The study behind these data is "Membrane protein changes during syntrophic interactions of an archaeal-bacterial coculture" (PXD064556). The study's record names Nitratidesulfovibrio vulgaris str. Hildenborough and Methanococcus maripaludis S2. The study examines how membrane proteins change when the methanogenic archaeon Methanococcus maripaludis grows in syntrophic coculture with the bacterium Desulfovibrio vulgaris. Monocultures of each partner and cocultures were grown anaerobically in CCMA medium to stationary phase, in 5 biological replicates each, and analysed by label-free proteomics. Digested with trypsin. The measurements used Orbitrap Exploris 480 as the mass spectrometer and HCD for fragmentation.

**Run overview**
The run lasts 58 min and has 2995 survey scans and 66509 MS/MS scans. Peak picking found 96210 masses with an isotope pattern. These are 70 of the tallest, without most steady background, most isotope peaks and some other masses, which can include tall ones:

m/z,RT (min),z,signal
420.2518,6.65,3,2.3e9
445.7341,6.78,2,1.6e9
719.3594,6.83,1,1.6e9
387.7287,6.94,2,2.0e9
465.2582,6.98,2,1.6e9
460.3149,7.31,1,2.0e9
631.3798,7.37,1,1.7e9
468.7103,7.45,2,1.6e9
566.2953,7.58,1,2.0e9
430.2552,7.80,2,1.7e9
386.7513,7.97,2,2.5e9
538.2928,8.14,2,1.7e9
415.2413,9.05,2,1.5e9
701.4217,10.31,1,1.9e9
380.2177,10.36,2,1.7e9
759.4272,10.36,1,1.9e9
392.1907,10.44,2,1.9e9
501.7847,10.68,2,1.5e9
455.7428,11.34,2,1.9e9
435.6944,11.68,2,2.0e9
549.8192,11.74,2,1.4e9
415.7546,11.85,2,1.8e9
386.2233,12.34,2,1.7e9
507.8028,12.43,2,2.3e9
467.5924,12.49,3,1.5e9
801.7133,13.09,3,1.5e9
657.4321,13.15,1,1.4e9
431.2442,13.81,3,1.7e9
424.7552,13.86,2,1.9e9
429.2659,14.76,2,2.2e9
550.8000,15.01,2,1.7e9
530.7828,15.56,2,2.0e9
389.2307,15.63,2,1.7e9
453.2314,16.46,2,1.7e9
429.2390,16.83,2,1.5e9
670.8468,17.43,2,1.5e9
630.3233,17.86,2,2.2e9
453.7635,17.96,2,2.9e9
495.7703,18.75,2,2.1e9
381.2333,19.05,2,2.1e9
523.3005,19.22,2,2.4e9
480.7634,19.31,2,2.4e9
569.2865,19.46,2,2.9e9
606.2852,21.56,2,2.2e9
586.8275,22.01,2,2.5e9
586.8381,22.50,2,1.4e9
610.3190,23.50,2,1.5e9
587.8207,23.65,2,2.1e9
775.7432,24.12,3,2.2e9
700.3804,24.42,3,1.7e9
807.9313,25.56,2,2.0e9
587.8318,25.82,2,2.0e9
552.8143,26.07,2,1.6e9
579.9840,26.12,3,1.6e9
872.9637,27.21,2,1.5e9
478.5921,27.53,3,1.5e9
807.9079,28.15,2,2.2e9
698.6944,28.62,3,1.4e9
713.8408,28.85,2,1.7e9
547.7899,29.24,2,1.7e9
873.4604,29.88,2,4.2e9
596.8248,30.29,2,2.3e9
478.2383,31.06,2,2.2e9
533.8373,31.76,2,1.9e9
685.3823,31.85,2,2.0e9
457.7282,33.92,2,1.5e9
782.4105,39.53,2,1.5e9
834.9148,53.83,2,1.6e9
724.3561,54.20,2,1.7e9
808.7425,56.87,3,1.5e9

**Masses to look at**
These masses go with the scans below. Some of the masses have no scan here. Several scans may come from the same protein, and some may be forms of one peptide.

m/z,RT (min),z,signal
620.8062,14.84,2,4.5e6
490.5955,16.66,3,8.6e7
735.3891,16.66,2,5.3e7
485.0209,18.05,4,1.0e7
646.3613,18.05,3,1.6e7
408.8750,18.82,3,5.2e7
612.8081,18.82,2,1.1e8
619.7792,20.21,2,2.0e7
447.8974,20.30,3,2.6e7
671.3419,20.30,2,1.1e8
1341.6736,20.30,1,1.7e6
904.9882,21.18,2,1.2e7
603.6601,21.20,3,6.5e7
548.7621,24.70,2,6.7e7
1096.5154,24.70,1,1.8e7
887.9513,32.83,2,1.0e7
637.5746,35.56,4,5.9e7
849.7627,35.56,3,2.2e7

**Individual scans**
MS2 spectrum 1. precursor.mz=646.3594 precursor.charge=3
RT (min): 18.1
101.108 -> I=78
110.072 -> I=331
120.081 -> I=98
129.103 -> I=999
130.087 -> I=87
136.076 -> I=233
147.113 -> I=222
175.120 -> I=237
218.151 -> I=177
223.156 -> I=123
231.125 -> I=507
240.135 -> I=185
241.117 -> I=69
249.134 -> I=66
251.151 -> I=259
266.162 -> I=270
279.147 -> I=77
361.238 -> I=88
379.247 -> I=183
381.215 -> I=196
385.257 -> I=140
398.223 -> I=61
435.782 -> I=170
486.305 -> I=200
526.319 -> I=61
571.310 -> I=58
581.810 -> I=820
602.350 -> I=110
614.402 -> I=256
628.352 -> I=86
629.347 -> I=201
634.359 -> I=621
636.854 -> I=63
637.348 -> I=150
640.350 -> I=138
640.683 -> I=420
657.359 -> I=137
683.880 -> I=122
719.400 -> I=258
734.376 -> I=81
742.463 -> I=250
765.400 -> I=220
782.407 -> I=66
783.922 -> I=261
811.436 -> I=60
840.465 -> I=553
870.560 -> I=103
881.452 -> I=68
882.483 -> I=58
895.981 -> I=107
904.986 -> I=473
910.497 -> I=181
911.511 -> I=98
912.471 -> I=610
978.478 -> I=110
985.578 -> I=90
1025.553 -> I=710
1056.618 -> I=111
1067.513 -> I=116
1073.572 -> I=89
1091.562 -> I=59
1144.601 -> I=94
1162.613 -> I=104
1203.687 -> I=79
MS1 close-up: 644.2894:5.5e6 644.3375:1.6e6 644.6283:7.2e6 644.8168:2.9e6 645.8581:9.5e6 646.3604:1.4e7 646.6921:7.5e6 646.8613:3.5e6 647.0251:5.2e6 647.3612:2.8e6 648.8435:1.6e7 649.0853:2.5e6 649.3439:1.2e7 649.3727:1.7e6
Assignment: KELEAYFADKQKTPIR, probability 0.99
Fragment ions:
101.108 -> I=78 a1
110.072 -> I=331 ?
120.081 -> I=98 F immonium
129.103 -> I=999 ?
130.087 -> I=87 ?
136.076 -> I=233 Y immonium
147.113 -> I=222 ?
175.120 -> I=237 y1
218.151 -> I=177 ?
223.156 -> I=123 ?
231.125 -> I=507 ?
240.135 -> I=185 b2-18
241.117 -> I=69 b2-17
249.134 -> I=66 ?
251.151 -> I=259 ?
266.162 -> I=270 ?
279.147 -> I=77 ?
361.238 -> I=88 ?
379.247 -> I=183 ?
381.215 -> I=196 ?
385.257 -> I=140 y3
398.223 -> I=61 ?
435.782 -> I=170 y7(2+)
486.305 -> I=200 y4
526.319 -> I=61 ?
571.310 -> I=58 b5
581.810 -> I=820 ?
602.350 -> I=110 y10(2+)
614.402 -> I=256 y5
628.352 -> I=86 ?
629.347 -> I=201 ?
634.359 -> I=621 ?
636.854 -> I=63 ?
637.348 -> I=150 ?
640.350 -> I=138 precursor-18(3+)
640.683 -> I=420 precursor-17(3+)
657.359 -> I=137 ?
683.880 -> I=122 y11(2+)
719.400 -> I=258 y12(2+)
734.376 -> I=81 b6
742.463 -> I=250 y6
765.400 -> I=220 ?
782.407 -> I=66 ?
783.922 -> I=261 y13(2+)
811.436 -> I=60 ?
840.465 -> I=553 y14(2+)
870.560 -> I=103 y7
881.452 -> I=68 b7
882.483 -> I=58 ?
895.981 -> I=107 y15-18(2+)
904.986 -> I=473 y15(2+)
910.497 -> I=181 ?
911.511 -> I=98 ?
912.471 -> I=610 ?
978.478 -> I=110 ?
985.578 -> I=90 y8
1025.553 -> I=710 ?
1056.618 -> I=111 y9
1067.513 -> I=116 b9
1073.572 -> I=89 ?
1091.562 -> I=59 ?
1144.601 -> I=94 ?
1162.613 -> I=104 ?
1203.687 -> I=79 y10
Apparently also in the isolation window: KHLFMPGVYAK, 2+, precursor 645.86. Ions: 147.113 -> y1, 218.151 -> y2, 266.162 -> b2, 379.247 -> b3, 381.215 -> y3, 526.319 -> b4, 634.359 -> y6, 657.359 -> b5, 765.400 -> y7, 811.436 -> b7, 910.497 -> b8, 912.471 -> y8, 1025.553 -> y9, 1073.572 -> b9, 1144.601 -> b10, 1162.613 -> y10

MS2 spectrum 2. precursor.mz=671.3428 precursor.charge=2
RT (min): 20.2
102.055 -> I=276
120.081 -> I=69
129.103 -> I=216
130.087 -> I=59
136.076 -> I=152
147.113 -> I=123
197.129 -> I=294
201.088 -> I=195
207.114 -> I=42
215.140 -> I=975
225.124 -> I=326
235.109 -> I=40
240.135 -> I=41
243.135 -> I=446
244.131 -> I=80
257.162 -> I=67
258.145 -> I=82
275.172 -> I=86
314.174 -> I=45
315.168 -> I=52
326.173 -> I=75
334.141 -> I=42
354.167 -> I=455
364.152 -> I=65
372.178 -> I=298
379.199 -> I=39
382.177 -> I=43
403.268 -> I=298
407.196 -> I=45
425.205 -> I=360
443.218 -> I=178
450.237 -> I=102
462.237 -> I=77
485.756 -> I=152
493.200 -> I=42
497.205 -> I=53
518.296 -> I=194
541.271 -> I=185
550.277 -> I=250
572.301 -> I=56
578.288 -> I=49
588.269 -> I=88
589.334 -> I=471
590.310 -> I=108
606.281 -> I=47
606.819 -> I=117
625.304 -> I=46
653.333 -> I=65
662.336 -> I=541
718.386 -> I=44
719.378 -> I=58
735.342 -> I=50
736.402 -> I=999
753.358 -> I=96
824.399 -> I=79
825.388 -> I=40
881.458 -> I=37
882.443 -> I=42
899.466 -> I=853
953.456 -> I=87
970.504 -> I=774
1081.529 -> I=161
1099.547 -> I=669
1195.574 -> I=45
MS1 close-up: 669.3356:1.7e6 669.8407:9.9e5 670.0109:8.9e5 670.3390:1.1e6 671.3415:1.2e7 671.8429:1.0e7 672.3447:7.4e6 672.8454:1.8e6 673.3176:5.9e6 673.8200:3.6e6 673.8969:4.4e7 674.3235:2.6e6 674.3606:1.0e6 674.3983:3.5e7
Assignment: ELEAYFADKQK, probability 0.99
Fragment ions:
102.055 -> I=276 a1
120.081 -> I=69 F immonium
129.103 -> I=216 y1-18
130.087 -> I=59 y1-17
136.076 -> I=152 Y immonium
147.113 -> I=123 y1
197.129 -> I=294 ?
201.088 -> I=195 int. EA
207.114 -> I=42 int. AY-28
215.140 -> I=975 a2
225.124 -> I=326 b2-18
235.109 -> I=40 int. AY
240.135 -> I=41 ?
243.135 -> I=446 b2
244.131 -> I=80 int. DK
257.162 -> I=67 y2-18
258.145 -> I=82 y2-17
275.172 -> I=86 y2
314.174 -> I=45 int. LEA
315.168 -> I=52 int. ADK
326.173 -> I=75 ?
334.141 -> I=42 int. FAD
354.167 -> I=455 b3-18
364.152 -> I=65 int. EAY
372.178 -> I=298 b3
379.199 -> I=39 ?
382.177 -> I=43 int. AYF
403.268 -> I=298 y3
407.196 -> I=45 ?
425.205 -> I=360 b4-18
443.218 -> I=178 b4
450.237 -> I=102 y7(2+)
462.237 -> I=77 int. FADK
485.756 -> I=152 y8(2+)
493.200 -> I=42 ?
497.205 -> I=53 int. YFAD
518.296 -> I=194 y4
541.271 -> I=185 y9-18(2+)
550.277 -> I=250 y9(2+)
572.301 -> I=56 y5-17
578.288 -> I=49 a5
588.269 -> I=88 b5-18
589.334 -> I=471 y5
590.310 -> I=108 ?
606.281 -> I=47 b5
606.819 -> I=117 y10(2+)
625.304 -> I=46 ?
653.333 -> I=65 ?
662.336 -> I=541 precursor-18(2+)
718.386 -> I=44 y6-18
719.378 -> I=58 y6-17
735.342 -> I=50 b6-18
736.402 -> I=999 y6
753.358 -> I=96 ?
824.399 -> I=79 ?
825.388 -> I=40 ?
881.458 -> I=37 y7-18
882.443 -> I=42 y7-17
899.466 -> I=853 y7
953.456 -> I=87 ?
970.504 -> I=774 y8
1081.529 -> I=161 y9-18
1099.547 -> I=669 y9
1195.574 -> I=45 b10

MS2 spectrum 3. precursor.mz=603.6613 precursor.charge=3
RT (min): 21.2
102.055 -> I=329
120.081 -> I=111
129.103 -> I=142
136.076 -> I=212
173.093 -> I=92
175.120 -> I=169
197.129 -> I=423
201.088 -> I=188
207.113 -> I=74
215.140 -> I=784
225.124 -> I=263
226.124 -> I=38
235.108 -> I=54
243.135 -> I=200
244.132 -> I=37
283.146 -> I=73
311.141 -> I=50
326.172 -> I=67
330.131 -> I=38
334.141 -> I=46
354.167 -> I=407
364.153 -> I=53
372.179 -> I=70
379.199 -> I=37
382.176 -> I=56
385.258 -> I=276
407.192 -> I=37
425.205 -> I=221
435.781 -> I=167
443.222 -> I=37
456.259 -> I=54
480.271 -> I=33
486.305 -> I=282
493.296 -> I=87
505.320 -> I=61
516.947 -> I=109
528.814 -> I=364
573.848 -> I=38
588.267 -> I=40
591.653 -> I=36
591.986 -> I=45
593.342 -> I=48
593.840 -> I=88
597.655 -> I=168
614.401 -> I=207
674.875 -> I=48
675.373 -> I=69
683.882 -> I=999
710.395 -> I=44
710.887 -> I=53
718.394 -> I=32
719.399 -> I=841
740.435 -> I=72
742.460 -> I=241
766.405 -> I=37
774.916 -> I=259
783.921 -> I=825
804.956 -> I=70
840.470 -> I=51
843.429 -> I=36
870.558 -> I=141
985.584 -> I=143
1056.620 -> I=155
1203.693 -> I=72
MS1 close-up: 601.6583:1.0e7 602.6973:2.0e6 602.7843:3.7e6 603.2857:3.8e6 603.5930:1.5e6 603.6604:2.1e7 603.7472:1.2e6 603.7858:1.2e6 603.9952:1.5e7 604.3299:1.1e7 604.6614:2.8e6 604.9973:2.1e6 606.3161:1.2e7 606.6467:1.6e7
Against scan 1, the neutral mass is about 128.09 Da lighter. Shared peaks include scan 1's y7(2+), y8, y9, y10, y11(2+), y12(2+), y13(2+) and y14(2+).
Assignment: ELEAYFADKQKTPIR, probability 0.99
Fragment ions:
102.055 -> I=329 a1
120.081 -> I=111 F immonium
129.103 -> I=142 ?
136.076 -> I=212 Y immonium
173.093 -> I=92 int. EA-28
175.120 -> I=169 y1
197.129 -> I=423 ?
201.088 -> I=188 int. EA
207.113 -> I=74 int. AY-28
215.140 -> I=784 a2
225.124 -> I=263 b2-18
226.124 -> I=38 ?
235.108 -> I=54 int. AY
243.135 -> I=200 b2
244.132 -> I=37 int. DK
283.146 -> I=73 int. YF-28
311.141 -> I=50 int. YF
326.172 -> I=67 ?
330.131 -> I=38 ?
334.141 -> I=46 int. FAD
354.167 -> I=407 b3-18
364.153 -> I=53 int. EAY
372.179 -> I=70 b3
379.199 -> I=37 ?
382.176 -> I=56 int. AYF
385.258 -> I=276 y3
407.192 -> I=37 ?
425.205 -> I=221 b4-18
435.781 -> I=167 y7(2+)
443.222 -> I=37 ?
456.259 -> I=54 ?
480.271 -> I=33 ?
486.305 -> I=282 y4
493.296 -> I=87 y8(2+)
505.320 -> I=61 ?
516.947 -> I=109 ?
528.814 -> I=364 y9(2+)
573.848 -> I=38 ?
588.267 -> I=40 b5-18
591.653 -> I=36 ?
591.986 -> I=45 ?
593.342 -> I=48 y10-18(2+)
593.840 -> I=88 y10-17(2+)
597.655 -> I=168 precursor-18(3+)
614.401 -> I=207 y5
674.875 -> I=48 y11-18(2+)
675.373 -> I=69 y11-17(2+)
683.882 -> I=999 y11(2+)
710.395 -> I=44 y12-18(2+)
710.887 -> I=53 y12-17(2+)
718.394 -> I=32 ?
719.399 -> I=841 y12(2+)
740.435 -> I=72 ?
742.460 -> I=241 y6
766.405 -> I=37 ?
774.916 -> I=259 y13-18(2+)
783.921 -> I=825 y13(2+)
804.956 -> I=70 ?
840.470 -> I=51 y14(2+)
843.429 -> I=36 ?
870.558 -> I=141 y7
985.584 -> I=143 y8
1056.620 -> I=155 y9
1203.693 -> I=72 y10

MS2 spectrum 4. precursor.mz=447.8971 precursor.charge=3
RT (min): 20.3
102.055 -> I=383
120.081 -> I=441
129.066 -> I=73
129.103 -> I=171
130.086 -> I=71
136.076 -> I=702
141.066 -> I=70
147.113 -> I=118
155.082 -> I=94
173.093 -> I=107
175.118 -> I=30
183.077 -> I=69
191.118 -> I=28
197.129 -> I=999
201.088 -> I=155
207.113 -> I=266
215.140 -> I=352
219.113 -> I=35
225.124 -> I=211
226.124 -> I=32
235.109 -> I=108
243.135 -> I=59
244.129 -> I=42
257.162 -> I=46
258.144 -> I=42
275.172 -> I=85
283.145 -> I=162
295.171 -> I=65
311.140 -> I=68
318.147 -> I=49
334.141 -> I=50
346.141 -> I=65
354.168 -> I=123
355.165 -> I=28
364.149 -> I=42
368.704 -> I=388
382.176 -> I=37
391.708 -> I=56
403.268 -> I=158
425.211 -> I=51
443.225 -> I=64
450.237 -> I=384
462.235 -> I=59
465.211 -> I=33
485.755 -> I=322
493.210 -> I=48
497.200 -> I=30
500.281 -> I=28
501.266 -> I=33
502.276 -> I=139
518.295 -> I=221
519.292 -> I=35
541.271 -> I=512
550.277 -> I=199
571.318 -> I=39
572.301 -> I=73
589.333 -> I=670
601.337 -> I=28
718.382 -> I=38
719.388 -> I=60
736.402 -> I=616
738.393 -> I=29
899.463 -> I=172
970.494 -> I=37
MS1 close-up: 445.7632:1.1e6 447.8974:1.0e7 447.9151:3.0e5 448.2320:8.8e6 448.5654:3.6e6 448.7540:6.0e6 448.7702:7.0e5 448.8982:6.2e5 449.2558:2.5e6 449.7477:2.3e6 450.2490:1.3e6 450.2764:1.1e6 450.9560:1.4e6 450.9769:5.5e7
Same neutral mass as scan 2, in a different charge state and at about the same time. Shared peaks include that scan's y4, y5, y6, y7, y7(2+), y8, y8(2+) and y9(2+).
Assignment: ELEAYFADKQK, probability 0.99
Fragment ions:
102.055 -> I=383 a1
120.081 -> I=441 F immonium
129.066 -> I=73 ?
129.103 -> I=171 y1-18
130.086 -> I=71 y1-17
136.076 -> I=702 Y immonium
141.066 -> I=70 ?
147.113 -> I=118 y1
155.082 -> I=94 ?
173.093 -> I=107 int. EA-28
175.118 -> I=30 ?
183.077 -> I=69 int. EA-18
191.118 -> I=28 int. FA-28
197.129 -> I=999 ?
201.088 -> I=155 int. EA
207.113 -> I=266 int. AY-28
215.140 -> I=352 a2
219.113 -> I=35 int. FA
225.124 -> I=211 b2-18
226.124 -> I=32 ?
235.109 -> I=108 int. AY
243.135 -> I=59 b2
244.129 -> I=42 int. DK
257.162 -> I=46 y2-18
258.144 -> I=42 y2-17
275.172 -> I=85 y2
283.145 -> I=162 int. YF-28
295.171 -> I=65 y5(2+)
311.140 -> I=68 int. YF
318.147 -> I=49 ?
334.141 -> I=50 int. FAD
346.141 -> I=65 int. EAY-18
354.168 -> I=123 b3-18
355.165 -> I=28 ?
364.149 -> I=42 int. EAY
368.704 -> I=388 y6(2+)
382.176 -> I=37 int. AYF
391.708 -> I=56 ?
403.268 -> I=158 y3
425.211 -> I=51 ?
443.225 -> I=64 int. ADKQ
450.237 -> I=384 y7(2+)
462.235 -> I=59 int. FADK
465.211 -> I=33 ?
485.755 -> I=322 y8(2+)
493.210 -> I=48 ?
497.200 -> I=30 ?
500.281 -> I=28 y4-18
501.266 -> I=33 y4-17
502.276 -> I=139 ?
518.295 -> I=221 y4
519.292 -> I=35 ?
541.271 -> I=512 y9-18(2+)
550.277 -> I=199 y9(2+)
571.318 -> I=39 y5-18
572.301 -> I=73 y5-17
589.333 -> I=670 y5
601.337 -> I=28 ?
718.382 -> I=38 ?
719.388 -> I=60 ?
736.402 -> I=616 y6
738.393 -> I=29 ?
899.463 -> I=172 y7
970.494 -> I=37 y8

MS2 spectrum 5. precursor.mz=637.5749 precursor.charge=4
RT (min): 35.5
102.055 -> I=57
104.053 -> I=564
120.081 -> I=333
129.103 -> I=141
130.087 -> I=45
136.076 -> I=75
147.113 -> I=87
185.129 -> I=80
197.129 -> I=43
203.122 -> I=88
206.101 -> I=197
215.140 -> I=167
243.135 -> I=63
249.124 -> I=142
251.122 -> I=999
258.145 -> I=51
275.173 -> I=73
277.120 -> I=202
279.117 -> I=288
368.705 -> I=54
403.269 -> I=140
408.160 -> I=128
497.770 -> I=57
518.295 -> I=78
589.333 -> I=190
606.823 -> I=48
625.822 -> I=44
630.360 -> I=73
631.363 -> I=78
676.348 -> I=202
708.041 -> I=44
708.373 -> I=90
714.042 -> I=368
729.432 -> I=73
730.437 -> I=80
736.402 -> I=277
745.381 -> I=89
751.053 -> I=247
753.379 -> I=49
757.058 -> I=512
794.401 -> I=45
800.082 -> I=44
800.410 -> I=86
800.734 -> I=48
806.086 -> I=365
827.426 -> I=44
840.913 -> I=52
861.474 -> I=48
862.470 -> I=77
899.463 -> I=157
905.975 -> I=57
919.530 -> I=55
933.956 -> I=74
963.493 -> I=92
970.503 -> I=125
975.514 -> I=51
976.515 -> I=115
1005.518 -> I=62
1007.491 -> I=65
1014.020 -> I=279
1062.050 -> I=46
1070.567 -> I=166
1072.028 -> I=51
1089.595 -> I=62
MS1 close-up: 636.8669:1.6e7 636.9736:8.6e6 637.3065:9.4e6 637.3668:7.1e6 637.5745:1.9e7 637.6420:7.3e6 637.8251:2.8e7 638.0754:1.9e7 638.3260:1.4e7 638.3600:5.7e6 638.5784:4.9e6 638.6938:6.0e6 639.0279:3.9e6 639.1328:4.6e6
Compared with scan 2, the neutral mass is about 1205.60 Da heavier. Recurring here: that scan's y2, y3, y4, y5, y6, y7, y8 and y10(2+).
Assignment: MFELTDNARKELEAYFADKQK, probability 0.99
Fragment ions:
102.055 -> I=57 E immonium
104.053 -> I=564 M immonium
120.081 -> I=333 F immonium
129.103 -> I=141 y1-18
130.087 -> I=45 y1-17
136.076 -> I=75 Y immonium
147.113 -> I=87 y1
185.129 -> I=80 ?
197.129 -> I=43 int. LT-18
203.122 -> I=88 ?
206.101 -> I=197 ?
215.140 -> I=167 int. LT
243.135 -> I=63 int. EL
249.124 -> I=142 int. FE-28
251.122 -> I=999 a2
258.145 -> I=51 y2-17
275.173 -> I=73 y2
277.120 -> I=202 int. FE
279.117 -> I=288 b2
368.705 -> I=54 y6(2+)
403.269 -> I=140 y3
408.160 -> I=128 b3
497.770 -> I=57 ?
518.295 -> I=78 y4
589.333 -> I=190 y5
606.823 -> I=48 y10(2+)
625.822 -> I=44 ?
630.360 -> I=73 ?
631.363 -> I=78 ?
676.348 -> I=202 y17(3+)
708.041 -> I=44 ?
708.373 -> I=90 ?
714.042 -> I=368 y18(3+)
729.432 -> I=73 ?
730.437 -> I=80 ?
736.402 -> I=277 y6
745.381 -> I=89 ?
751.053 -> I=247 ?
753.379 -> I=49 ?
757.058 -> I=512 y19(3+)
794.401 -> I=45 ?
800.082 -> I=44 ?
800.410 -> I=86 ?
800.734 -> I=48 ?
806.086 -> I=365 y20(3+)
827.426 -> I=44 ?
840.913 -> I=52 ?
861.474 -> I=48 ?
862.470 -> I=77 ?
899.463 -> I=157 y7
905.975 -> I=57 y15(2+)
919.530 -> I=55 ?
933.956 -> I=74 ?
963.493 -> I=92 y16(2+)
970.503 -> I=125 y8
975.514 -> I=51 ?
976.515 -> I=115 ?
1005.518 -> I=62 ?
1007.491 -> I=65 ?
1014.020 -> I=279 y17(2+)
1062.050 -> I=46 y18-17(2+)
1070.567 -> I=166 y18(2+)
1072.028 -> I=51 ?
1089.595 -> I=62 ?

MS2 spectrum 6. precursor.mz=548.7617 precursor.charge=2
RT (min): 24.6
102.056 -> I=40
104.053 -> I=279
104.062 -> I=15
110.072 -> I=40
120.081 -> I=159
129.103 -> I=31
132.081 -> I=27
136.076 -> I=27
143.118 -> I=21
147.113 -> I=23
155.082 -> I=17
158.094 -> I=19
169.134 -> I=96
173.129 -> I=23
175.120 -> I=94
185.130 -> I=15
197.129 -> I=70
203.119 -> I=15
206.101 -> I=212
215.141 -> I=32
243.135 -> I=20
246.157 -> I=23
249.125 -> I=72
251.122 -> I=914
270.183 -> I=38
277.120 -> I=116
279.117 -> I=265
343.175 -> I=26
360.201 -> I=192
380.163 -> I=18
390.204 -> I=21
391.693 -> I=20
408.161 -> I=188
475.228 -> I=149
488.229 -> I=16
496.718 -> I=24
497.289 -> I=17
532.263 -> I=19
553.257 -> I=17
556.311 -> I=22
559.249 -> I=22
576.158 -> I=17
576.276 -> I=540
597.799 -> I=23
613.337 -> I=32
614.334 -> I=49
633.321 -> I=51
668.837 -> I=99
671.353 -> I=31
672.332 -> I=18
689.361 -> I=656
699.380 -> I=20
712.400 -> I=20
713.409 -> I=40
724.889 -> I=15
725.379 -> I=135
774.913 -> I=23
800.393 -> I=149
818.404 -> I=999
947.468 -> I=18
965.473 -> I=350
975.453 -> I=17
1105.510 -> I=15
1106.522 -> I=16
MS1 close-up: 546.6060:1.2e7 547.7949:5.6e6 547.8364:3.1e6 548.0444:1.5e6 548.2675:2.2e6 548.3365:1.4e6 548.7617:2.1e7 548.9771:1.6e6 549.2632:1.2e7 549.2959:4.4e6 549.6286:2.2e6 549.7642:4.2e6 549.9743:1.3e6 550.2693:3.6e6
Assignment: MFELTDNAR, probability 0.99
Fragment ions:
102.056 -> I=40 E immonium
104.053 -> I=279 M immonium
104.062 -> I=15 ?
110.072 -> I=40 ?
120.081 -> I=159 F immonium
129.103 -> I=31 ?
132.081 -> I=27 ?
136.076 -> I=27 ?
143.118 -> I=21 ?
147.113 -> I=23 ?
155.082 -> I=17 ?
158.094 -> I=19 y1-17
169.134 -> I=96 ?
173.129 -> I=23 ?
175.120 -> I=94 y1
185.130 -> I=15 ?
197.129 -> I=70 int. LT-18
203.119 -> I=15 ?
206.101 -> I=212 ?
215.141 -> I=32 int. LT
243.135 -> I=20 int. EL
246.157 -> I=23 y2
249.125 -> I=72 int. FE-28
251.122 -> I=914 a2
270.183 -> I=38 ?
277.120 -> I=116 int. FE
279.117 -> I=265 b2
343.175 -> I=26 y3-17
360.201 -> I=192 y3
380.163 -> I=18 a3
390.204 -> I=21 int. FEL
391.693 -> I=20 ?
408.161 -> I=188 b3
475.228 -> I=149 y4
488.229 -> I=16 ?
496.718 -> I=24 ?
497.289 -> I=17 ?
532.263 -> I=19 ?
553.257 -> I=17 ?
556.311 -> I=22 ?
559.249 -> I=22 y5-17
576.158 -> I=17 ?
576.276 -> I=540 y5
597.799 -> I=23 ?
613.337 -> I=32 ?
614.334 -> I=49 ?
633.321 -> I=51 ?
668.837 -> I=99 ?
671.353 -> I=31 y6-18
672.332 -> I=18 y6-17
689.361 -> I=656 y6
699.380 -> I=20 ?
712.400 -> I=20 ?
713.409 -> I=40 ?
724.889 -> I=15 ?
725.379 -> I=135 ?
774.913 -> I=23 ?
800.393 -> I=149 y7-18
818.404 -> I=999 y7
947.468 -> I=18 y8-18
965.473 -> I=350 y8
975.453 -> I=17 ?
1105.510 -> I=15 ?
1106.522 -> I=16 ?
Apparently also in the isolation window: GVLLVGPPGTGK, 2+, precursor 547.84. Ions: 147.113 -> y1, 270.183 -> b3, 556.311 -> y6, 613.337 -> y7, 712.400 -> y8

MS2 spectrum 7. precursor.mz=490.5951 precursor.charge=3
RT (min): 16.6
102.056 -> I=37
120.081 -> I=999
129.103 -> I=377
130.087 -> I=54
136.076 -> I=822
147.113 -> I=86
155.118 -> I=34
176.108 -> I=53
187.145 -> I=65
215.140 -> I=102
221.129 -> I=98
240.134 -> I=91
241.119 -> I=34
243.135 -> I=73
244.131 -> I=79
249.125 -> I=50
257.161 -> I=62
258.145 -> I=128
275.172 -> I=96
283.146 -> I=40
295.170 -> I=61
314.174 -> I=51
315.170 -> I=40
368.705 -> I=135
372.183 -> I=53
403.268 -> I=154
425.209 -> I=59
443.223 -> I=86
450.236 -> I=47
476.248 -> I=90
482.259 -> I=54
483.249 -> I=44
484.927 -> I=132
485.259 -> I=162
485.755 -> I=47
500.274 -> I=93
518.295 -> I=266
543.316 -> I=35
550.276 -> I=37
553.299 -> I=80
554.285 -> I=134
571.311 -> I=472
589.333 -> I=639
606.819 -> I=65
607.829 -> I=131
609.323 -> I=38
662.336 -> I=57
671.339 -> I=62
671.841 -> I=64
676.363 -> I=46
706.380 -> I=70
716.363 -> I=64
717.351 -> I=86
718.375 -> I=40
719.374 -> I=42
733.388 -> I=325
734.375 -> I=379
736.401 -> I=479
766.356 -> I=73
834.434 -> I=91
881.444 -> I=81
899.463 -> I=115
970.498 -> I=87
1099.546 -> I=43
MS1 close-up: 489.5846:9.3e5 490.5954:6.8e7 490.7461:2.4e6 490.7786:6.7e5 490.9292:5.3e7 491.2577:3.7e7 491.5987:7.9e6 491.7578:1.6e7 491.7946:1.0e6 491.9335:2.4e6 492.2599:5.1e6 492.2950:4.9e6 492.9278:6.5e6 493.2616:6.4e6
Against scan 2, the neutral mass is about 128.09 Da heavier. The peaks in common include that scan's y6, y7, y7(2+), y8, y8(2+), y9, y9(2+) and y10(2+). Shifted by that mass: that scan's b3 to 500.274 (b4 here), b4 to 571.311 (b5 here), b5 to 734.375 (b6 here).
Assignment: KELEAYFADKQK, probability 0.99
Fragment ions:
102.056 -> I=37 E immonium
120.081 -> I=999 F immonium
129.103 -> I=377 y1-18
130.087 -> I=54 y1-17
136.076 -> I=822 Y immonium
147.113 -> I=86 y1
155.118 -> I=34 ?
176.108 -> I=53 ?
187.145 -> I=65 ?
215.140 -> I=102 int. EL-28
221.129 -> I=98 ?
240.134 -> I=91 b2-18
241.119 -> I=34 b2-17
243.135 -> I=73 int. EL
244.131 -> I=79 int. DK
249.125 -> I=50 ?
257.161 -> I=62 y2-18
258.145 -> I=128 b2
275.172 -> I=96 y2
283.146 -> I=40 ?
295.170 -> I=61 y5(2+)
314.174 -> I=51 int. LEA
315.170 -> I=40 int. ADK
368.705 -> I=135 y6(2+)
372.183 -> I=53 ?
403.268 -> I=154 y3
425.209 -> I=59 ?
443.223 -> I=86 int. ADKQ
450.236 -> I=47 y7(2+)
476.248 -> I=90 ?
482.259 -> I=54 b4-18
483.249 -> I=44 b4-17
484.927 -> I=132 ?
485.259 -> I=162 ?
485.755 -> I=47 y8(2+)
500.274 -> I=93 b4
518.295 -> I=266 y4
543.316 -> I=35 a5
550.276 -> I=37 y9(2+)
553.299 -> I=80 b5-18
554.285 -> I=134 b5-17
571.311 -> I=472 b5
589.333 -> I=639 y5
606.819 -> I=65 y10(2+)
607.829 -> I=131 ?
609.323 -> I=38 ?
662.336 -> I=57 b11(2+)
671.339 -> I=62 y11(2+)
671.841 -> I=64 y11(2+) 13C
676.363 -> I=46 ?
706.380 -> I=70 a6
716.363 -> I=64 b6-18
717.351 -> I=86 b6-17
718.375 -> I=40 ?
719.374 -> I=42 y6-17
733.388 -> I=325 ?
734.375 -> I=379 b6
736.401 -> I=479 y6
766.356 -> I=73 ?
834.434 -> I=91 ?
881.444 -> I=81 b7
899.463 -> I=115 y7
970.498 -> I=87 y8
1099.546 -> I=43 y9
Apparently also in the isolation window: FTGSIVSDR, 2+, precursor 491.26. Ions: 249.125 -> b2, 476.248 -> y4, 676.363 -> y6, 733.388 -> y7, 834.434 -> y8

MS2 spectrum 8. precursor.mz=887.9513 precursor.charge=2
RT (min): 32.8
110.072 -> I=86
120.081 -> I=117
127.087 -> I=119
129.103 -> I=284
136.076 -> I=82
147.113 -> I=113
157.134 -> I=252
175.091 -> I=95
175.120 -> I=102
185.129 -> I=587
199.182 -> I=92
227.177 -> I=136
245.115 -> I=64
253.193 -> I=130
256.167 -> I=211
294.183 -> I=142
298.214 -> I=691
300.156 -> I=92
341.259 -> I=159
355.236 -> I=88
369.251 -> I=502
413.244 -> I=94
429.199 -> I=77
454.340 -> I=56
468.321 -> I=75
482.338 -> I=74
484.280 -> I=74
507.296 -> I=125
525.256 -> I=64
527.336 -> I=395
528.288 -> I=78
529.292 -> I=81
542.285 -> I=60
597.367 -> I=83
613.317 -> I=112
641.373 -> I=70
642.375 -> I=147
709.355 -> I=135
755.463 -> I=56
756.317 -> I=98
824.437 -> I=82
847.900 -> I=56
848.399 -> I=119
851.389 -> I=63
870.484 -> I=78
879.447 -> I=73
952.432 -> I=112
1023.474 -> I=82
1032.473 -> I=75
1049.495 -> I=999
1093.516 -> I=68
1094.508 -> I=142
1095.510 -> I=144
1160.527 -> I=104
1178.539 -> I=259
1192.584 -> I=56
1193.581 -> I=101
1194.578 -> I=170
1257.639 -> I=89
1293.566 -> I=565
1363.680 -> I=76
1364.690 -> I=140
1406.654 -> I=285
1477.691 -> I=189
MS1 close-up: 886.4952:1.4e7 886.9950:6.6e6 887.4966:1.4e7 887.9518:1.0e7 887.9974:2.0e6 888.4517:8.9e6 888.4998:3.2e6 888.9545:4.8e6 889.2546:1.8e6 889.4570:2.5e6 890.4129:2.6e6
Assignment: LALALDEPNESDNVFK, probability 0.99
Fragment ions:
110.072 -> I=86 ?
120.081 -> I=117 F immonium
127.087 -> I=119 ?
129.103 -> I=284 y1-18
136.076 -> I=82 ?
147.113 -> I=113 y1
157.134 -> I=252 a2
175.091 -> I=95 ?
175.120 -> I=102 ?
185.129 -> I=587 b2
199.182 -> I=92 ?
227.177 -> I=136 ?
245.115 -> I=64 ?
253.193 -> I=130 ?
256.167 -> I=211 int. ALA
294.183 -> I=142 y2
298.214 -> I=691 b3
300.156 -> I=92 int. ALD
341.259 -> I=159 a4
355.236 -> I=88 ?
369.251 -> I=502 b4
413.244 -> I=94 int. LALD
429.199 -> I=77 int. ALDE
454.340 -> I=56 a5
468.321 -> I=75 ?
482.338 -> I=74 b5
484.280 -> I=74 ?
507.296 -> I=125 y4
525.256 -> I=64 y9(2+)
527.336 -> I=395 ?
528.288 -> I=78 ?
529.292 -> I=81 ?
542.285 -> I=60 ?
597.367 -> I=83 b6
613.317 -> I=112 ?
641.373 -> I=70 ?
642.375 -> I=147 ?
709.355 -> I=135 y6
755.463 -> I=56 ?
756.317 -> I=98 ?
824.437 -> I=82 ?
847.900 -> I=56 ?
848.399 -> I=119 ?
851.389 -> I=63 ?
870.484 -> I=78 ?
879.447 -> I=73 ?
952.432 -> I=112 ?
1023.474 -> I=82 ?
1032.473 -> I=75 y9-17
1049.495 -> I=999 y9
1093.516 -> I=68 ?
1094.508 -> I=142 ?
1095.510 -> I=144 ?
1160.527 -> I=104 y10-18
1178.539 -> I=259 y10
1192.584 -> I=56 ?
1193.581 -> I=101 ?
1194.578 -> I=170 ?
1257.639 -> I=89 ?
1293.566 -> I=565 y11
1363.680 -> I=76 ?
1364.690 -> I=140 ?
1406.654 -> I=285 y12
1477.691 -> I=189 y13

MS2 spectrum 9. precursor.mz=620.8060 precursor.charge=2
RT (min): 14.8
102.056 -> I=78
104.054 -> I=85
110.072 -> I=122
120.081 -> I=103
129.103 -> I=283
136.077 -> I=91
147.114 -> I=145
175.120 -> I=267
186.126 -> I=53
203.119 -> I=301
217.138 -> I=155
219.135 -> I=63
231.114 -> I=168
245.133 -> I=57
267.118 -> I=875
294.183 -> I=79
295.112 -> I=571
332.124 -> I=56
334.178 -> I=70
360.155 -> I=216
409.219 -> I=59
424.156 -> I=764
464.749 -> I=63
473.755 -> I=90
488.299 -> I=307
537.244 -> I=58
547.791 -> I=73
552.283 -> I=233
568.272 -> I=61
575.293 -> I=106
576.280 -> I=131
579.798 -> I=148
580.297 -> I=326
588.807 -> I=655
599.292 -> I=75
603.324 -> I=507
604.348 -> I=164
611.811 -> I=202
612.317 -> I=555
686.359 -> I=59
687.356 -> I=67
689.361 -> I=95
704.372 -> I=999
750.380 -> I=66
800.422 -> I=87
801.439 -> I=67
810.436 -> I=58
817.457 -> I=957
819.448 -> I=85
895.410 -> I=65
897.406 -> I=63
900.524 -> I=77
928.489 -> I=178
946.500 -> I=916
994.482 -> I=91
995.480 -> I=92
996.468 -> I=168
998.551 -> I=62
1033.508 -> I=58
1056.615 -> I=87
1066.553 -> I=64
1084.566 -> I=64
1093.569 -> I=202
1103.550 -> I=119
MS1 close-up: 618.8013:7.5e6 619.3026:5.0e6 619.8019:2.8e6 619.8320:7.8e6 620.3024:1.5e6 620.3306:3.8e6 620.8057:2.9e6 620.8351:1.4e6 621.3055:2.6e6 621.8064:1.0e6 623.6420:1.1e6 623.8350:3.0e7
Assignment: M(ox)FELTDNARK, probability 0.99
Fragment ions:
102.056 -> I=78 E immonium
104.054 -> I=85 M immonium
110.072 -> I=122 ?
120.081 -> I=103 F immonium
129.103 -> I=283 y1-18
136.077 -> I=91 ?
147.114 -> I=145 y1
175.120 -> I=267 ?
186.126 -> I=53 ?
203.119 -> I=301 ?
217.138 -> I=155 ?
219.135 -> I=63 ?
231.114 -> I=168 b2-64
245.133 -> I=57 ?
267.118 -> I=875 a2
294.183 -> I=79 ?
295.112 -> I=571 b2
332.124 -> I=56 ?
334.178 -> I=70 ?
360.155 -> I=216 b3-64
409.219 -> I=59 ?
424.156 -> I=764 b3
464.749 -> I=63 y8-18(2+)
473.755 -> I=90 y8(2+)
488.299 -> I=307 y4
537.244 -> I=58 b4
547.791 -> I=73 ?
552.283 -> I=233 ?
568.272 -> I=61 ?
575.293 -> I=106 ?
576.280 -> I=131 ?
579.798 -> I=148 ?
580.297 -> I=326 ?
588.807 -> I=655 precursor-64(2+)
599.292 -> I=75 ?
603.324 -> I=507 y5
604.348 -> I=164 ?
611.811 -> I=202 ?
612.317 -> I=555 ?
686.359 -> I=59 y6-18
687.356 -> I=67 ?
689.361 -> I=95 ?
704.372 -> I=999 y6
750.380 -> I=66 ?
800.422 -> I=87 ?
801.439 -> I=67 ?
810.436 -> I=58 ?
817.457 -> I=957 y7
819.448 -> I=85 ?
895.410 -> I=65 ?
897.406 -> I=63 ?
900.524 -> I=77 ?
928.489 -> I=178 y8-18
946.500 -> I=916 y8
994.482 -> I=91 ?
995.480 -> I=92 ?
996.468 -> I=168 ?
998.551 -> I=62 ?
1033.508 -> I=58 ?
1056.615 -> I=87 ?
1066.553 -> I=64 ?
1084.566 -> I=64 ?
1093.569 -> I=202 y9
1103.550 -> I=119 ?

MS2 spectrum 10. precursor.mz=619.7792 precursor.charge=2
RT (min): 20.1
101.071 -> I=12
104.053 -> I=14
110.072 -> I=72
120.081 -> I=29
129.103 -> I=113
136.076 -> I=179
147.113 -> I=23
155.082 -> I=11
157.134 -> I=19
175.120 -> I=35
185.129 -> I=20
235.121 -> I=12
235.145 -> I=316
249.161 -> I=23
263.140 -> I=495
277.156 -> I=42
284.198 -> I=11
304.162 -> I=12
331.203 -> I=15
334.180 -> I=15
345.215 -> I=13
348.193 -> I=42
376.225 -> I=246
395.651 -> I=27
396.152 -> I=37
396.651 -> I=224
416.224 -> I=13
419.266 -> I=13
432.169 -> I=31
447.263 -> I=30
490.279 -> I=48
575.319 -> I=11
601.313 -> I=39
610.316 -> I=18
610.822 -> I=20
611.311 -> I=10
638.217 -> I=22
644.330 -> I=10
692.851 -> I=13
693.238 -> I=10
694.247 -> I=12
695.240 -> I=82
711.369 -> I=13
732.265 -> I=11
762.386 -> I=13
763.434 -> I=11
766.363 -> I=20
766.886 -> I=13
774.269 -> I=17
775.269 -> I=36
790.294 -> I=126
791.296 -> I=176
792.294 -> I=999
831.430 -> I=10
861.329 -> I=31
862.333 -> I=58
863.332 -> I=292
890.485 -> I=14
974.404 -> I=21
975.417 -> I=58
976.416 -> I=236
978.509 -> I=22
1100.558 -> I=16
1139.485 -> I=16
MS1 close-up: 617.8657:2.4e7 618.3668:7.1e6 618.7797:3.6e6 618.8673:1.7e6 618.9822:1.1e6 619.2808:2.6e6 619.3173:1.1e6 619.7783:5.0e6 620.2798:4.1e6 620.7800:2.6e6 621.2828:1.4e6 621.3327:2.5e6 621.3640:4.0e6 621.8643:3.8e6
Assignment: no confident match

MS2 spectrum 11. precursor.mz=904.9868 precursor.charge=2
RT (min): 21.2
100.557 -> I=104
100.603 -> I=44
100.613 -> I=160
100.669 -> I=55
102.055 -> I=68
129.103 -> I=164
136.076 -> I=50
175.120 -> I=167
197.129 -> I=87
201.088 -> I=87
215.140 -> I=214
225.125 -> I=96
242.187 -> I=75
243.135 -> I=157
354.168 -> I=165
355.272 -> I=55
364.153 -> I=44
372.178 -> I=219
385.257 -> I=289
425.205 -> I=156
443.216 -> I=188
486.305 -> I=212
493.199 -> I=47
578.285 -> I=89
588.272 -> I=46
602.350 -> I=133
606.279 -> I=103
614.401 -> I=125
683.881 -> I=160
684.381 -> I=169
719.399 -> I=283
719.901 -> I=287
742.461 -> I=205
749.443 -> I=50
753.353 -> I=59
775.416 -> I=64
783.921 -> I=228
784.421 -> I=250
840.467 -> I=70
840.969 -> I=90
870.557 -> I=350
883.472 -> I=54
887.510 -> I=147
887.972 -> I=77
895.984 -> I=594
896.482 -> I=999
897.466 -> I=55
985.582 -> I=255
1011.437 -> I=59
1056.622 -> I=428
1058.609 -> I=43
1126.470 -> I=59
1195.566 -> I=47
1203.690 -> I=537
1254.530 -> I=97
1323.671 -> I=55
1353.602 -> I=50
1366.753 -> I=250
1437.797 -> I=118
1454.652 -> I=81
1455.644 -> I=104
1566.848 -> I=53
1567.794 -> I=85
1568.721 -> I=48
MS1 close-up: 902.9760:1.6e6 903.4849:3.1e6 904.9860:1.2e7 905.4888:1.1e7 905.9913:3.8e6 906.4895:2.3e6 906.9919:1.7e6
The same neutral mass as scan 3, at another charge and at about the same time. Recurring here: scan 3's y7, y8, y9, y10, y11(2+), y12(2+), y13(2+) and y14(2+).
Assignment: ELEAYFADKQKTPIR, probability 0.99
Fragment ions:
100.557 -> I=104 ?
100.603 -> I=44 ?
100.613 -> I=160 ?
100.669 -> I=55 ?
102.055 -> I=68 a1
129.103 -> I=164 ?
136.076 -> I=50 Y immonium
175.120 -> I=167 y1
197.129 -> I=87 ?
201.088 -> I=87 int. EA
215.140 -> I=214 a2
225.125 -> I=96 b2-18
242.187 -> I=75 ?
243.135 -> I=157 b2
354.168 -> I=165 b3-18
355.272 -> I=55 ?
364.153 -> I=44 int. EAY
372.178 -> I=219 b3
385.257 -> I=289 y3
425.205 -> I=156 b4-18
443.216 -> I=188 b4
486.305 -> I=212 y4
493.199 -> I=47 ?
578.285 -> I=89 a5
588.272 -> I=46 b5-18
602.350 -> I=133 y10(2+)
606.279 -> I=103 b5
614.401 -> I=125 y5
683.881 -> I=160 y11(2+)
684.381 -> I=169 y11(2+) 13C
719.399 -> I=283 y12(2+)
719.901 -> I=287 y12(2+) 13C
742.461 -> I=205 y6
749.443 -> I=50 ?
753.353 -> I=59 b6
775.416 -> I=64 ?
783.921 -> I=228 y13(2+)
784.421 -> I=250 y13(2+) 13C
840.467 -> I=70 y14(2+)
840.969 -> I=90 y14(2+) 13C
870.557 -> I=350 y7
883.472 -> I=54 ?
887.510 -> I=147 ?
887.972 -> I=77 ?
895.984 -> I=594 precursor-18(2+)
896.482 -> I=999 precursor-18(2+) 13C
897.466 -> I=55 ?
985.582 -> I=255 y8
1011.437 -> I=59 ?
1056.622 -> I=428 y9
1058.609 -> I=43 ?
1126.470 -> I=59 ?
1195.566 -> I=47 b10
1203.690 -> I=537 y10
1254.530 -> I=97 ?
1323.671 -> I=55 b11
1353.602 -> I=50 ?
1366.753 -> I=250 y11
1437.797 -> I=118 y12
1454.652 -> I=81 ?
1455.644 -> I=104 ?
1566.848 -> I=53 y13
1567.794 -> I=85 ?
1568.721 -> I=48 ?

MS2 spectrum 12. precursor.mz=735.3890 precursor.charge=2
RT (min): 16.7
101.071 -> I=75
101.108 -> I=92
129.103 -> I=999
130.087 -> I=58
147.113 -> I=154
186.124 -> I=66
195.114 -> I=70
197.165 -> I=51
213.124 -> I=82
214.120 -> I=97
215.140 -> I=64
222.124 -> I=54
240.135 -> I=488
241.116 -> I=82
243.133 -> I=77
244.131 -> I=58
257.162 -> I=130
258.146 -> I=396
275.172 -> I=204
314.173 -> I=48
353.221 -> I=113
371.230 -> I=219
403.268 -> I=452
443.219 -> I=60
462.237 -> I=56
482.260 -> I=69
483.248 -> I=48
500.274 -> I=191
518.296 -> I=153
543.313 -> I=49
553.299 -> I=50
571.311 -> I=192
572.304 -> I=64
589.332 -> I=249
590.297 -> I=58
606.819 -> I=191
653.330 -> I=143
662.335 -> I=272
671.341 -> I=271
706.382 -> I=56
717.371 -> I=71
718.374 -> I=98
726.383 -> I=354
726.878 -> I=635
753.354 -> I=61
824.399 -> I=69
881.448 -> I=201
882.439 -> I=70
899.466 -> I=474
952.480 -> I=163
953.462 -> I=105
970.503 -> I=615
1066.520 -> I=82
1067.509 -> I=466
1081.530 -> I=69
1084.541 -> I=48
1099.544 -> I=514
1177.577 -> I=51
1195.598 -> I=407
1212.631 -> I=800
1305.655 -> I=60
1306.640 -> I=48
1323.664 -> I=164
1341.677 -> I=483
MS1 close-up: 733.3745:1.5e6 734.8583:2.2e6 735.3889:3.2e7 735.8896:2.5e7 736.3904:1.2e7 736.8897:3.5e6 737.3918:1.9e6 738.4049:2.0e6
The same neutral mass as scan 7, at another charge and at about the same time. Shared peaks include scan 7's y3, y4, y5, y7, y8, y9, y10(2+) and y11(2+).
Assignment: KELEAYFADKQK, probability 0.99
Fragment ions:
101.071 -> I=75 Q immonium
101.108 -> I=92 a1
129.103 -> I=999 y1-18
130.087 -> I=58 y1-17
147.113 -> I=154 y1
186.124 -> I=66 ?
195.114 -> I=70 ?
197.165 -> I=51 ?
213.124 -> I=82 ?
214.120 -> I=97 ?
215.140 -> I=64 int. EL-28
222.124 -> I=54 ?
240.135 -> I=488 b2-18
241.116 -> I=82 b2-17
243.133 -> I=77 int. EL
244.131 -> I=58 int. DK
257.162 -> I=130 y2-18
258.146 -> I=396 b2
275.172 -> I=204 y2
314.173 -> I=48 int. LEA
353.221 -> I=113 b3-18
371.230 -> I=219 b3
403.268 -> I=452 y3
443.219 -> I=60 ?
462.237 -> I=56 int. FADK
482.260 -> I=69 b4-18
483.248 -> I=48 b4-17
500.274 -> I=191 b4
518.296 -> I=153 y4
543.313 -> I=49 a5
553.299 -> I=50 b5-18
571.311 -> I=192 b5
572.304 -> I=64 y5-17
589.332 -> I=249 y5
590.297 -> I=58 ?
606.819 -> I=191 y10(2+)
653.330 -> I=143 b11-18(2+)
662.335 -> I=272 b11(2+)
671.341 -> I=271 y11(2+)
706.382 -> I=56 ?
717.371 -> I=71 ?
718.374 -> I=98 ?
726.383 -> I=354 precursor-18(2+)
726.878 -> I=635 precursor-17(2+)
753.354 -> I=61 ?
824.399 -> I=69 ?
881.448 -> I=201 b7
882.439 -> I=70 y7-17
899.466 -> I=474 y7
952.480 -> I=163 b8
953.462 -> I=105 ?
970.503 -> I=615 y8
1066.520 -> I=82 ?
1067.509 -> I=466 b9
1081.530 -> I=69 y9-18
1084.541 -> I=48 ?
1099.544 -> I=514 y9
1177.577 -> I=51 ?
1195.598 -> I=407 b10
1212.631 -> I=800 y10
1305.655 -> I=60 b11-18
1306.640 -> I=48 b11-17
1323.664 -> I=164 b11
1341.677 -> I=483 y11

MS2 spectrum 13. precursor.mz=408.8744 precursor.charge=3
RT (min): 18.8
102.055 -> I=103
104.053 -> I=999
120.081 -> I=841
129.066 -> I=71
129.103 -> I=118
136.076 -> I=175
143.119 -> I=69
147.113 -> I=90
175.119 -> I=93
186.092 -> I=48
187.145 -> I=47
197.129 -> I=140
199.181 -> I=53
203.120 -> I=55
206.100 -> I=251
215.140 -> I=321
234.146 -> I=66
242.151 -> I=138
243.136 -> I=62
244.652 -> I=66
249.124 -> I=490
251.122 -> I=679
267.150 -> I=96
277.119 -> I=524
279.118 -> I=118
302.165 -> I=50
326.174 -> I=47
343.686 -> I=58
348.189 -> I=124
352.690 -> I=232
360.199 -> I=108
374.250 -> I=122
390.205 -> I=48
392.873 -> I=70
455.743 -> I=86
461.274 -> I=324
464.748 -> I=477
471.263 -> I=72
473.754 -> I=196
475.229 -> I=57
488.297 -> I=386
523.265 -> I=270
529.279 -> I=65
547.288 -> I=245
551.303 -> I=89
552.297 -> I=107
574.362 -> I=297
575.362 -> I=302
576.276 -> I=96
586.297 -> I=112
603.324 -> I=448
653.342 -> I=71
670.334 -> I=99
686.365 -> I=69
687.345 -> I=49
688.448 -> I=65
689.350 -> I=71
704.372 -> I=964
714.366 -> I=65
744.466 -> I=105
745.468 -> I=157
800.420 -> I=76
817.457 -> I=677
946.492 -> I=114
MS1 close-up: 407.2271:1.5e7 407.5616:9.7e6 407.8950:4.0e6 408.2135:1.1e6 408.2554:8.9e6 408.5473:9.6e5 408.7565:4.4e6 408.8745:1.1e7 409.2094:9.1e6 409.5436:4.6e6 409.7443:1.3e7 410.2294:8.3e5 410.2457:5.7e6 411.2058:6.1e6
Relative to scan 9, the neutral mass is about 16.00 Da lighter. Recurring here: that scan's y1, y4, y5, y6, y7, y8 and y8(2+). Moved by the same mass: scan 9's b2 to 279.118.
Assignment: MFELTDNARK, probability 0.99
Fragment ions:
102.055 -> I=103 E immonium
104.053 -> I=999 M immonium
120.081 -> I=841 F immonium
129.066 -> I=71 ?
129.103 -> I=118 y1-18
136.076 -> I=175 ?
143.119 -> I=69 ?
147.113 -> I=90 y1
175.119 -> I=93 ?
186.092 -> I=48 ?
187.145 -> I=47 int. LT-28
197.129 -> I=140 int. LT-18
199.181 -> I=53 ?
203.120 -> I=55 ?
206.100 -> I=251 ?
215.140 -> I=321 int. LT
234.146 -> I=66 ?
242.151 -> I=138 ?
243.136 -> I=62 int. EL
244.652 -> I=66 y4(2+)
249.124 -> I=490 int. FE-28
251.122 -> I=679 a2
267.150 -> I=96 ?
277.119 -> I=524 int. FE
279.118 -> I=118 b2
302.165 -> I=50 y5(2+)
326.174 -> I=47 ?
343.686 -> I=58 y6-18(2+)
348.189 -> I=124 ?
352.690 -> I=232 y6(2+)
360.199 -> I=108 ?
374.250 -> I=122 y3
390.205 -> I=48 int. FEL
392.873 -> I=70 ?
455.743 -> I=86 ?
461.274 -> I=324 ?
464.748 -> I=477 y8-18(2+)
471.263 -> I=72 ?
473.754 -> I=196 y8(2+)
475.229 -> I=57 ?
488.297 -> I=386 y4
523.265 -> I=270 ?
529.279 -> I=65 ?
547.288 -> I=245 y9(2+)
551.303 -> I=89 ?
552.297 -> I=107 ?
574.362 -> I=297 ?
575.362 -> I=302 ?
576.276 -> I=96 ?
586.297 -> I=112 y5-17
603.324 -> I=448 y5
653.342 -> I=71 ?
670.334 -> I=99 ?
686.365 -> I=69 y6-18
687.345 -> I=49 y6-17
688.448 -> I=65 ?
689.350 -> I=71 ?
704.372 -> I=964 y6
714.366 -> I=65 ?
744.466 -> I=105 ?
745.468 -> I=157 ?
800.420 -> I=76 ?
817.457 -> I=677 y7
946.492 -> I=114 y8
Apparently also in the isolation window: AGLLLNSK, 2+, precursor 408.26. Ions: 129.066 -> b2, 234.146 -> y2, 242.151 -> b3, 348.189 -> y3, 461.274 -> y4, 574.362 -> y5, 744.466 -> y7

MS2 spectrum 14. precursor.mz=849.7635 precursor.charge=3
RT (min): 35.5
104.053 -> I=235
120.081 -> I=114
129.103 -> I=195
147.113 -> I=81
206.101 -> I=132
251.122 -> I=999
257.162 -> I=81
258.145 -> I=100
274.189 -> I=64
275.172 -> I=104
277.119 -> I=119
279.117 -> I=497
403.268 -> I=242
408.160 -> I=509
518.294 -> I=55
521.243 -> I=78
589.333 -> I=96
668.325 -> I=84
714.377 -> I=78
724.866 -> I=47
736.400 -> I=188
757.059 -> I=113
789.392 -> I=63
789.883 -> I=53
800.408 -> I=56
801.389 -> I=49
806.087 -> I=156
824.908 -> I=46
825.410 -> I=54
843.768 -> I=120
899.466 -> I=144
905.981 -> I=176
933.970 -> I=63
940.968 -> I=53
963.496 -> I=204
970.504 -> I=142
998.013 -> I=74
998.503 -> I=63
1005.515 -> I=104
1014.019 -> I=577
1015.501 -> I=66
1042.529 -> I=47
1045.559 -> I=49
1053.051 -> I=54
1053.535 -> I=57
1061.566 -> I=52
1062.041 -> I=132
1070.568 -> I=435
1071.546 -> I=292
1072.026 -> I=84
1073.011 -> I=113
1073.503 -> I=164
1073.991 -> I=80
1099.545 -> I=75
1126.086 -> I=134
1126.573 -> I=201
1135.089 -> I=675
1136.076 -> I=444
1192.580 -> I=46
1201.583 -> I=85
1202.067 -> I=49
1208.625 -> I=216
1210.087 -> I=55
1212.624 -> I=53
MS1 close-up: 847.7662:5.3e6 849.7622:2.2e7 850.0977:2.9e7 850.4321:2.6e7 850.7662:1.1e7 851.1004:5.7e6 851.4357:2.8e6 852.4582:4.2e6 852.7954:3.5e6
The same neutral mass as scan 5, at another charge and at about the same time. Shared peaks include that scan's y6, y7, y8, y15(2+), y16(2+), y17(2+), y18(2+) and y19(3+).
Assignment: MFELTDNARKELEAYFADKQK, probability 0.99
Fragment ions:
104.053 -> I=235 M immonium
120.081 -> I=114 F immonium
129.103 -> I=195 y1-18
147.113 -> I=81 y1
206.101 -> I=132 ?
251.122 -> I=999 a2
257.162 -> I=81 y2-18
258.145 -> I=100 y2-17
274.189 -> I=64 ?
275.172 -> I=104 y2
277.119 -> I=119 int. FE
279.117 -> I=497 b2
403.268 -> I=242 y3
408.160 -> I=509 b3
518.294 -> I=55 y4
521.243 -> I=78 b4
589.333 -> I=96 y5
668.325 -> I=84 b11(2+)
714.377 -> I=78 ?
724.866 -> I=47 b12(2+)
736.400 -> I=188 y6
757.059 -> I=113 y19(3+)
789.392 -> I=63 b13(2+)
789.883 -> I=53 ?
800.408 -> I=56 ?
801.389 -> I=49 ?
806.087 -> I=156 ?
824.908 -> I=46 b14(2+)
825.410 -> I=54 b14(2+) 13C
843.768 -> I=120 ?
899.466 -> I=144 y7
905.981 -> I=176 y15(2+)
933.970 -> I=63 ?
940.968 -> I=53 ?
963.496 -> I=204 y16(2+)
970.504 -> I=142 y8
998.013 -> I=74 ?
998.503 -> I=63 ?
1005.515 -> I=104 ?
1014.019 -> I=577 y17(2+)
1015.501 -> I=66 b17(2+)
1042.529 -> I=47 ?
1045.559 -> I=49 ?
1053.051 -> I=54 ?
1053.535 -> I=57 ?
1061.566 -> I=52 ?
1062.041 -> I=132 y18-17(2+)
1070.568 -> I=435 y18(2+)
1071.546 -> I=292 ?
1072.026 -> I=84 ?
1073.011 -> I=113 b18(2+)
1073.503 -> I=164 b18(2+) 13C
1073.991 -> I=80 ?
1099.545 -> I=75 y9
1126.086 -> I=134 y19-18(2+)
1126.573 -> I=201 y19-17(2+)
1135.089 -> I=675 y19(2+)
1136.076 -> I=444 ?
1192.580 -> I=46 b20-17(2+)
1201.583 -> I=85 ?
1202.067 -> I=49 ?
1208.625 -> I=216 y20(2+)
1210.087 -> I=55 ?
1212.624 -> I=53 y10

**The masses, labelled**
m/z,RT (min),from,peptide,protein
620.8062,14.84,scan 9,M(ox)FELTDNARK,HesB family selenoprotein (Q72CA2)
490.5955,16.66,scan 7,KELEAYFADKQK,HesB family selenoprotein (Q72CA2)
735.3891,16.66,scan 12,KELEAYFADKQK,HesB family selenoprotein (Q72CA2)
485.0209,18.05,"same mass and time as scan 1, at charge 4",KELEAYFADKQKTPIR,HesB family selenoprotein (Q72CA2)
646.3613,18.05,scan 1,KELEAYFADKQKTPIR,HesB family selenoprotein (Q72CA2)
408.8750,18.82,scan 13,MFELTDNARK,HesB family selenoprotein (Q72CA2)
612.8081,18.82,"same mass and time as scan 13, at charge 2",MFELTDNARK,HesB family selenoprotein (Q72CA2)
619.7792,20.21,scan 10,no label,-
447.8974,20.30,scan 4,ELEAYFADKQK,HesB family selenoprotein (Q72CA2)
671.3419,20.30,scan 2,ELEAYFADKQK,HesB family selenoprotein (Q72CA2)
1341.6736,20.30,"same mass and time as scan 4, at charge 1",ELEAYFADKQK,HesB family selenoprotein (Q72CA2)
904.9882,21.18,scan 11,ELEAYFADKQKTPIR,HesB family selenoprotein (Q72CA2)
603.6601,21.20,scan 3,ELEAYFADKQKTPIR,HesB family selenoprotein (Q72CA2)
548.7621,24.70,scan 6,MFELTDNAR,HesB family selenoprotein (Q72CA2)
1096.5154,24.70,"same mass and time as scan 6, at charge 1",MFELTDNAR,HesB family selenoprotein (Q72CA2)
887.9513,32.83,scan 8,LALALDEPNESDNVFK,HesB family selenoprotein (Q72CA2)
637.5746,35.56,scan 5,MFELTDNARKELEAYFADKQK,HesB family selenoprotein (Q72CA2)
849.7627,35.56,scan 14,MFELTDNARKELEAYFADKQK,HesB family selenoprotein (Q72CA2)

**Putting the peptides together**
- Scans 1, 2, 3, 4, 5, 6, 7, 8, 9, 11, 12, 13 and 14: 8 peptides of HesB family selenoprotein (DVU_1382, Q72CA2, Nitratidesulfovibrio vulgaris). These scans cover residues 1-25 and 38-53 of its 107 residues.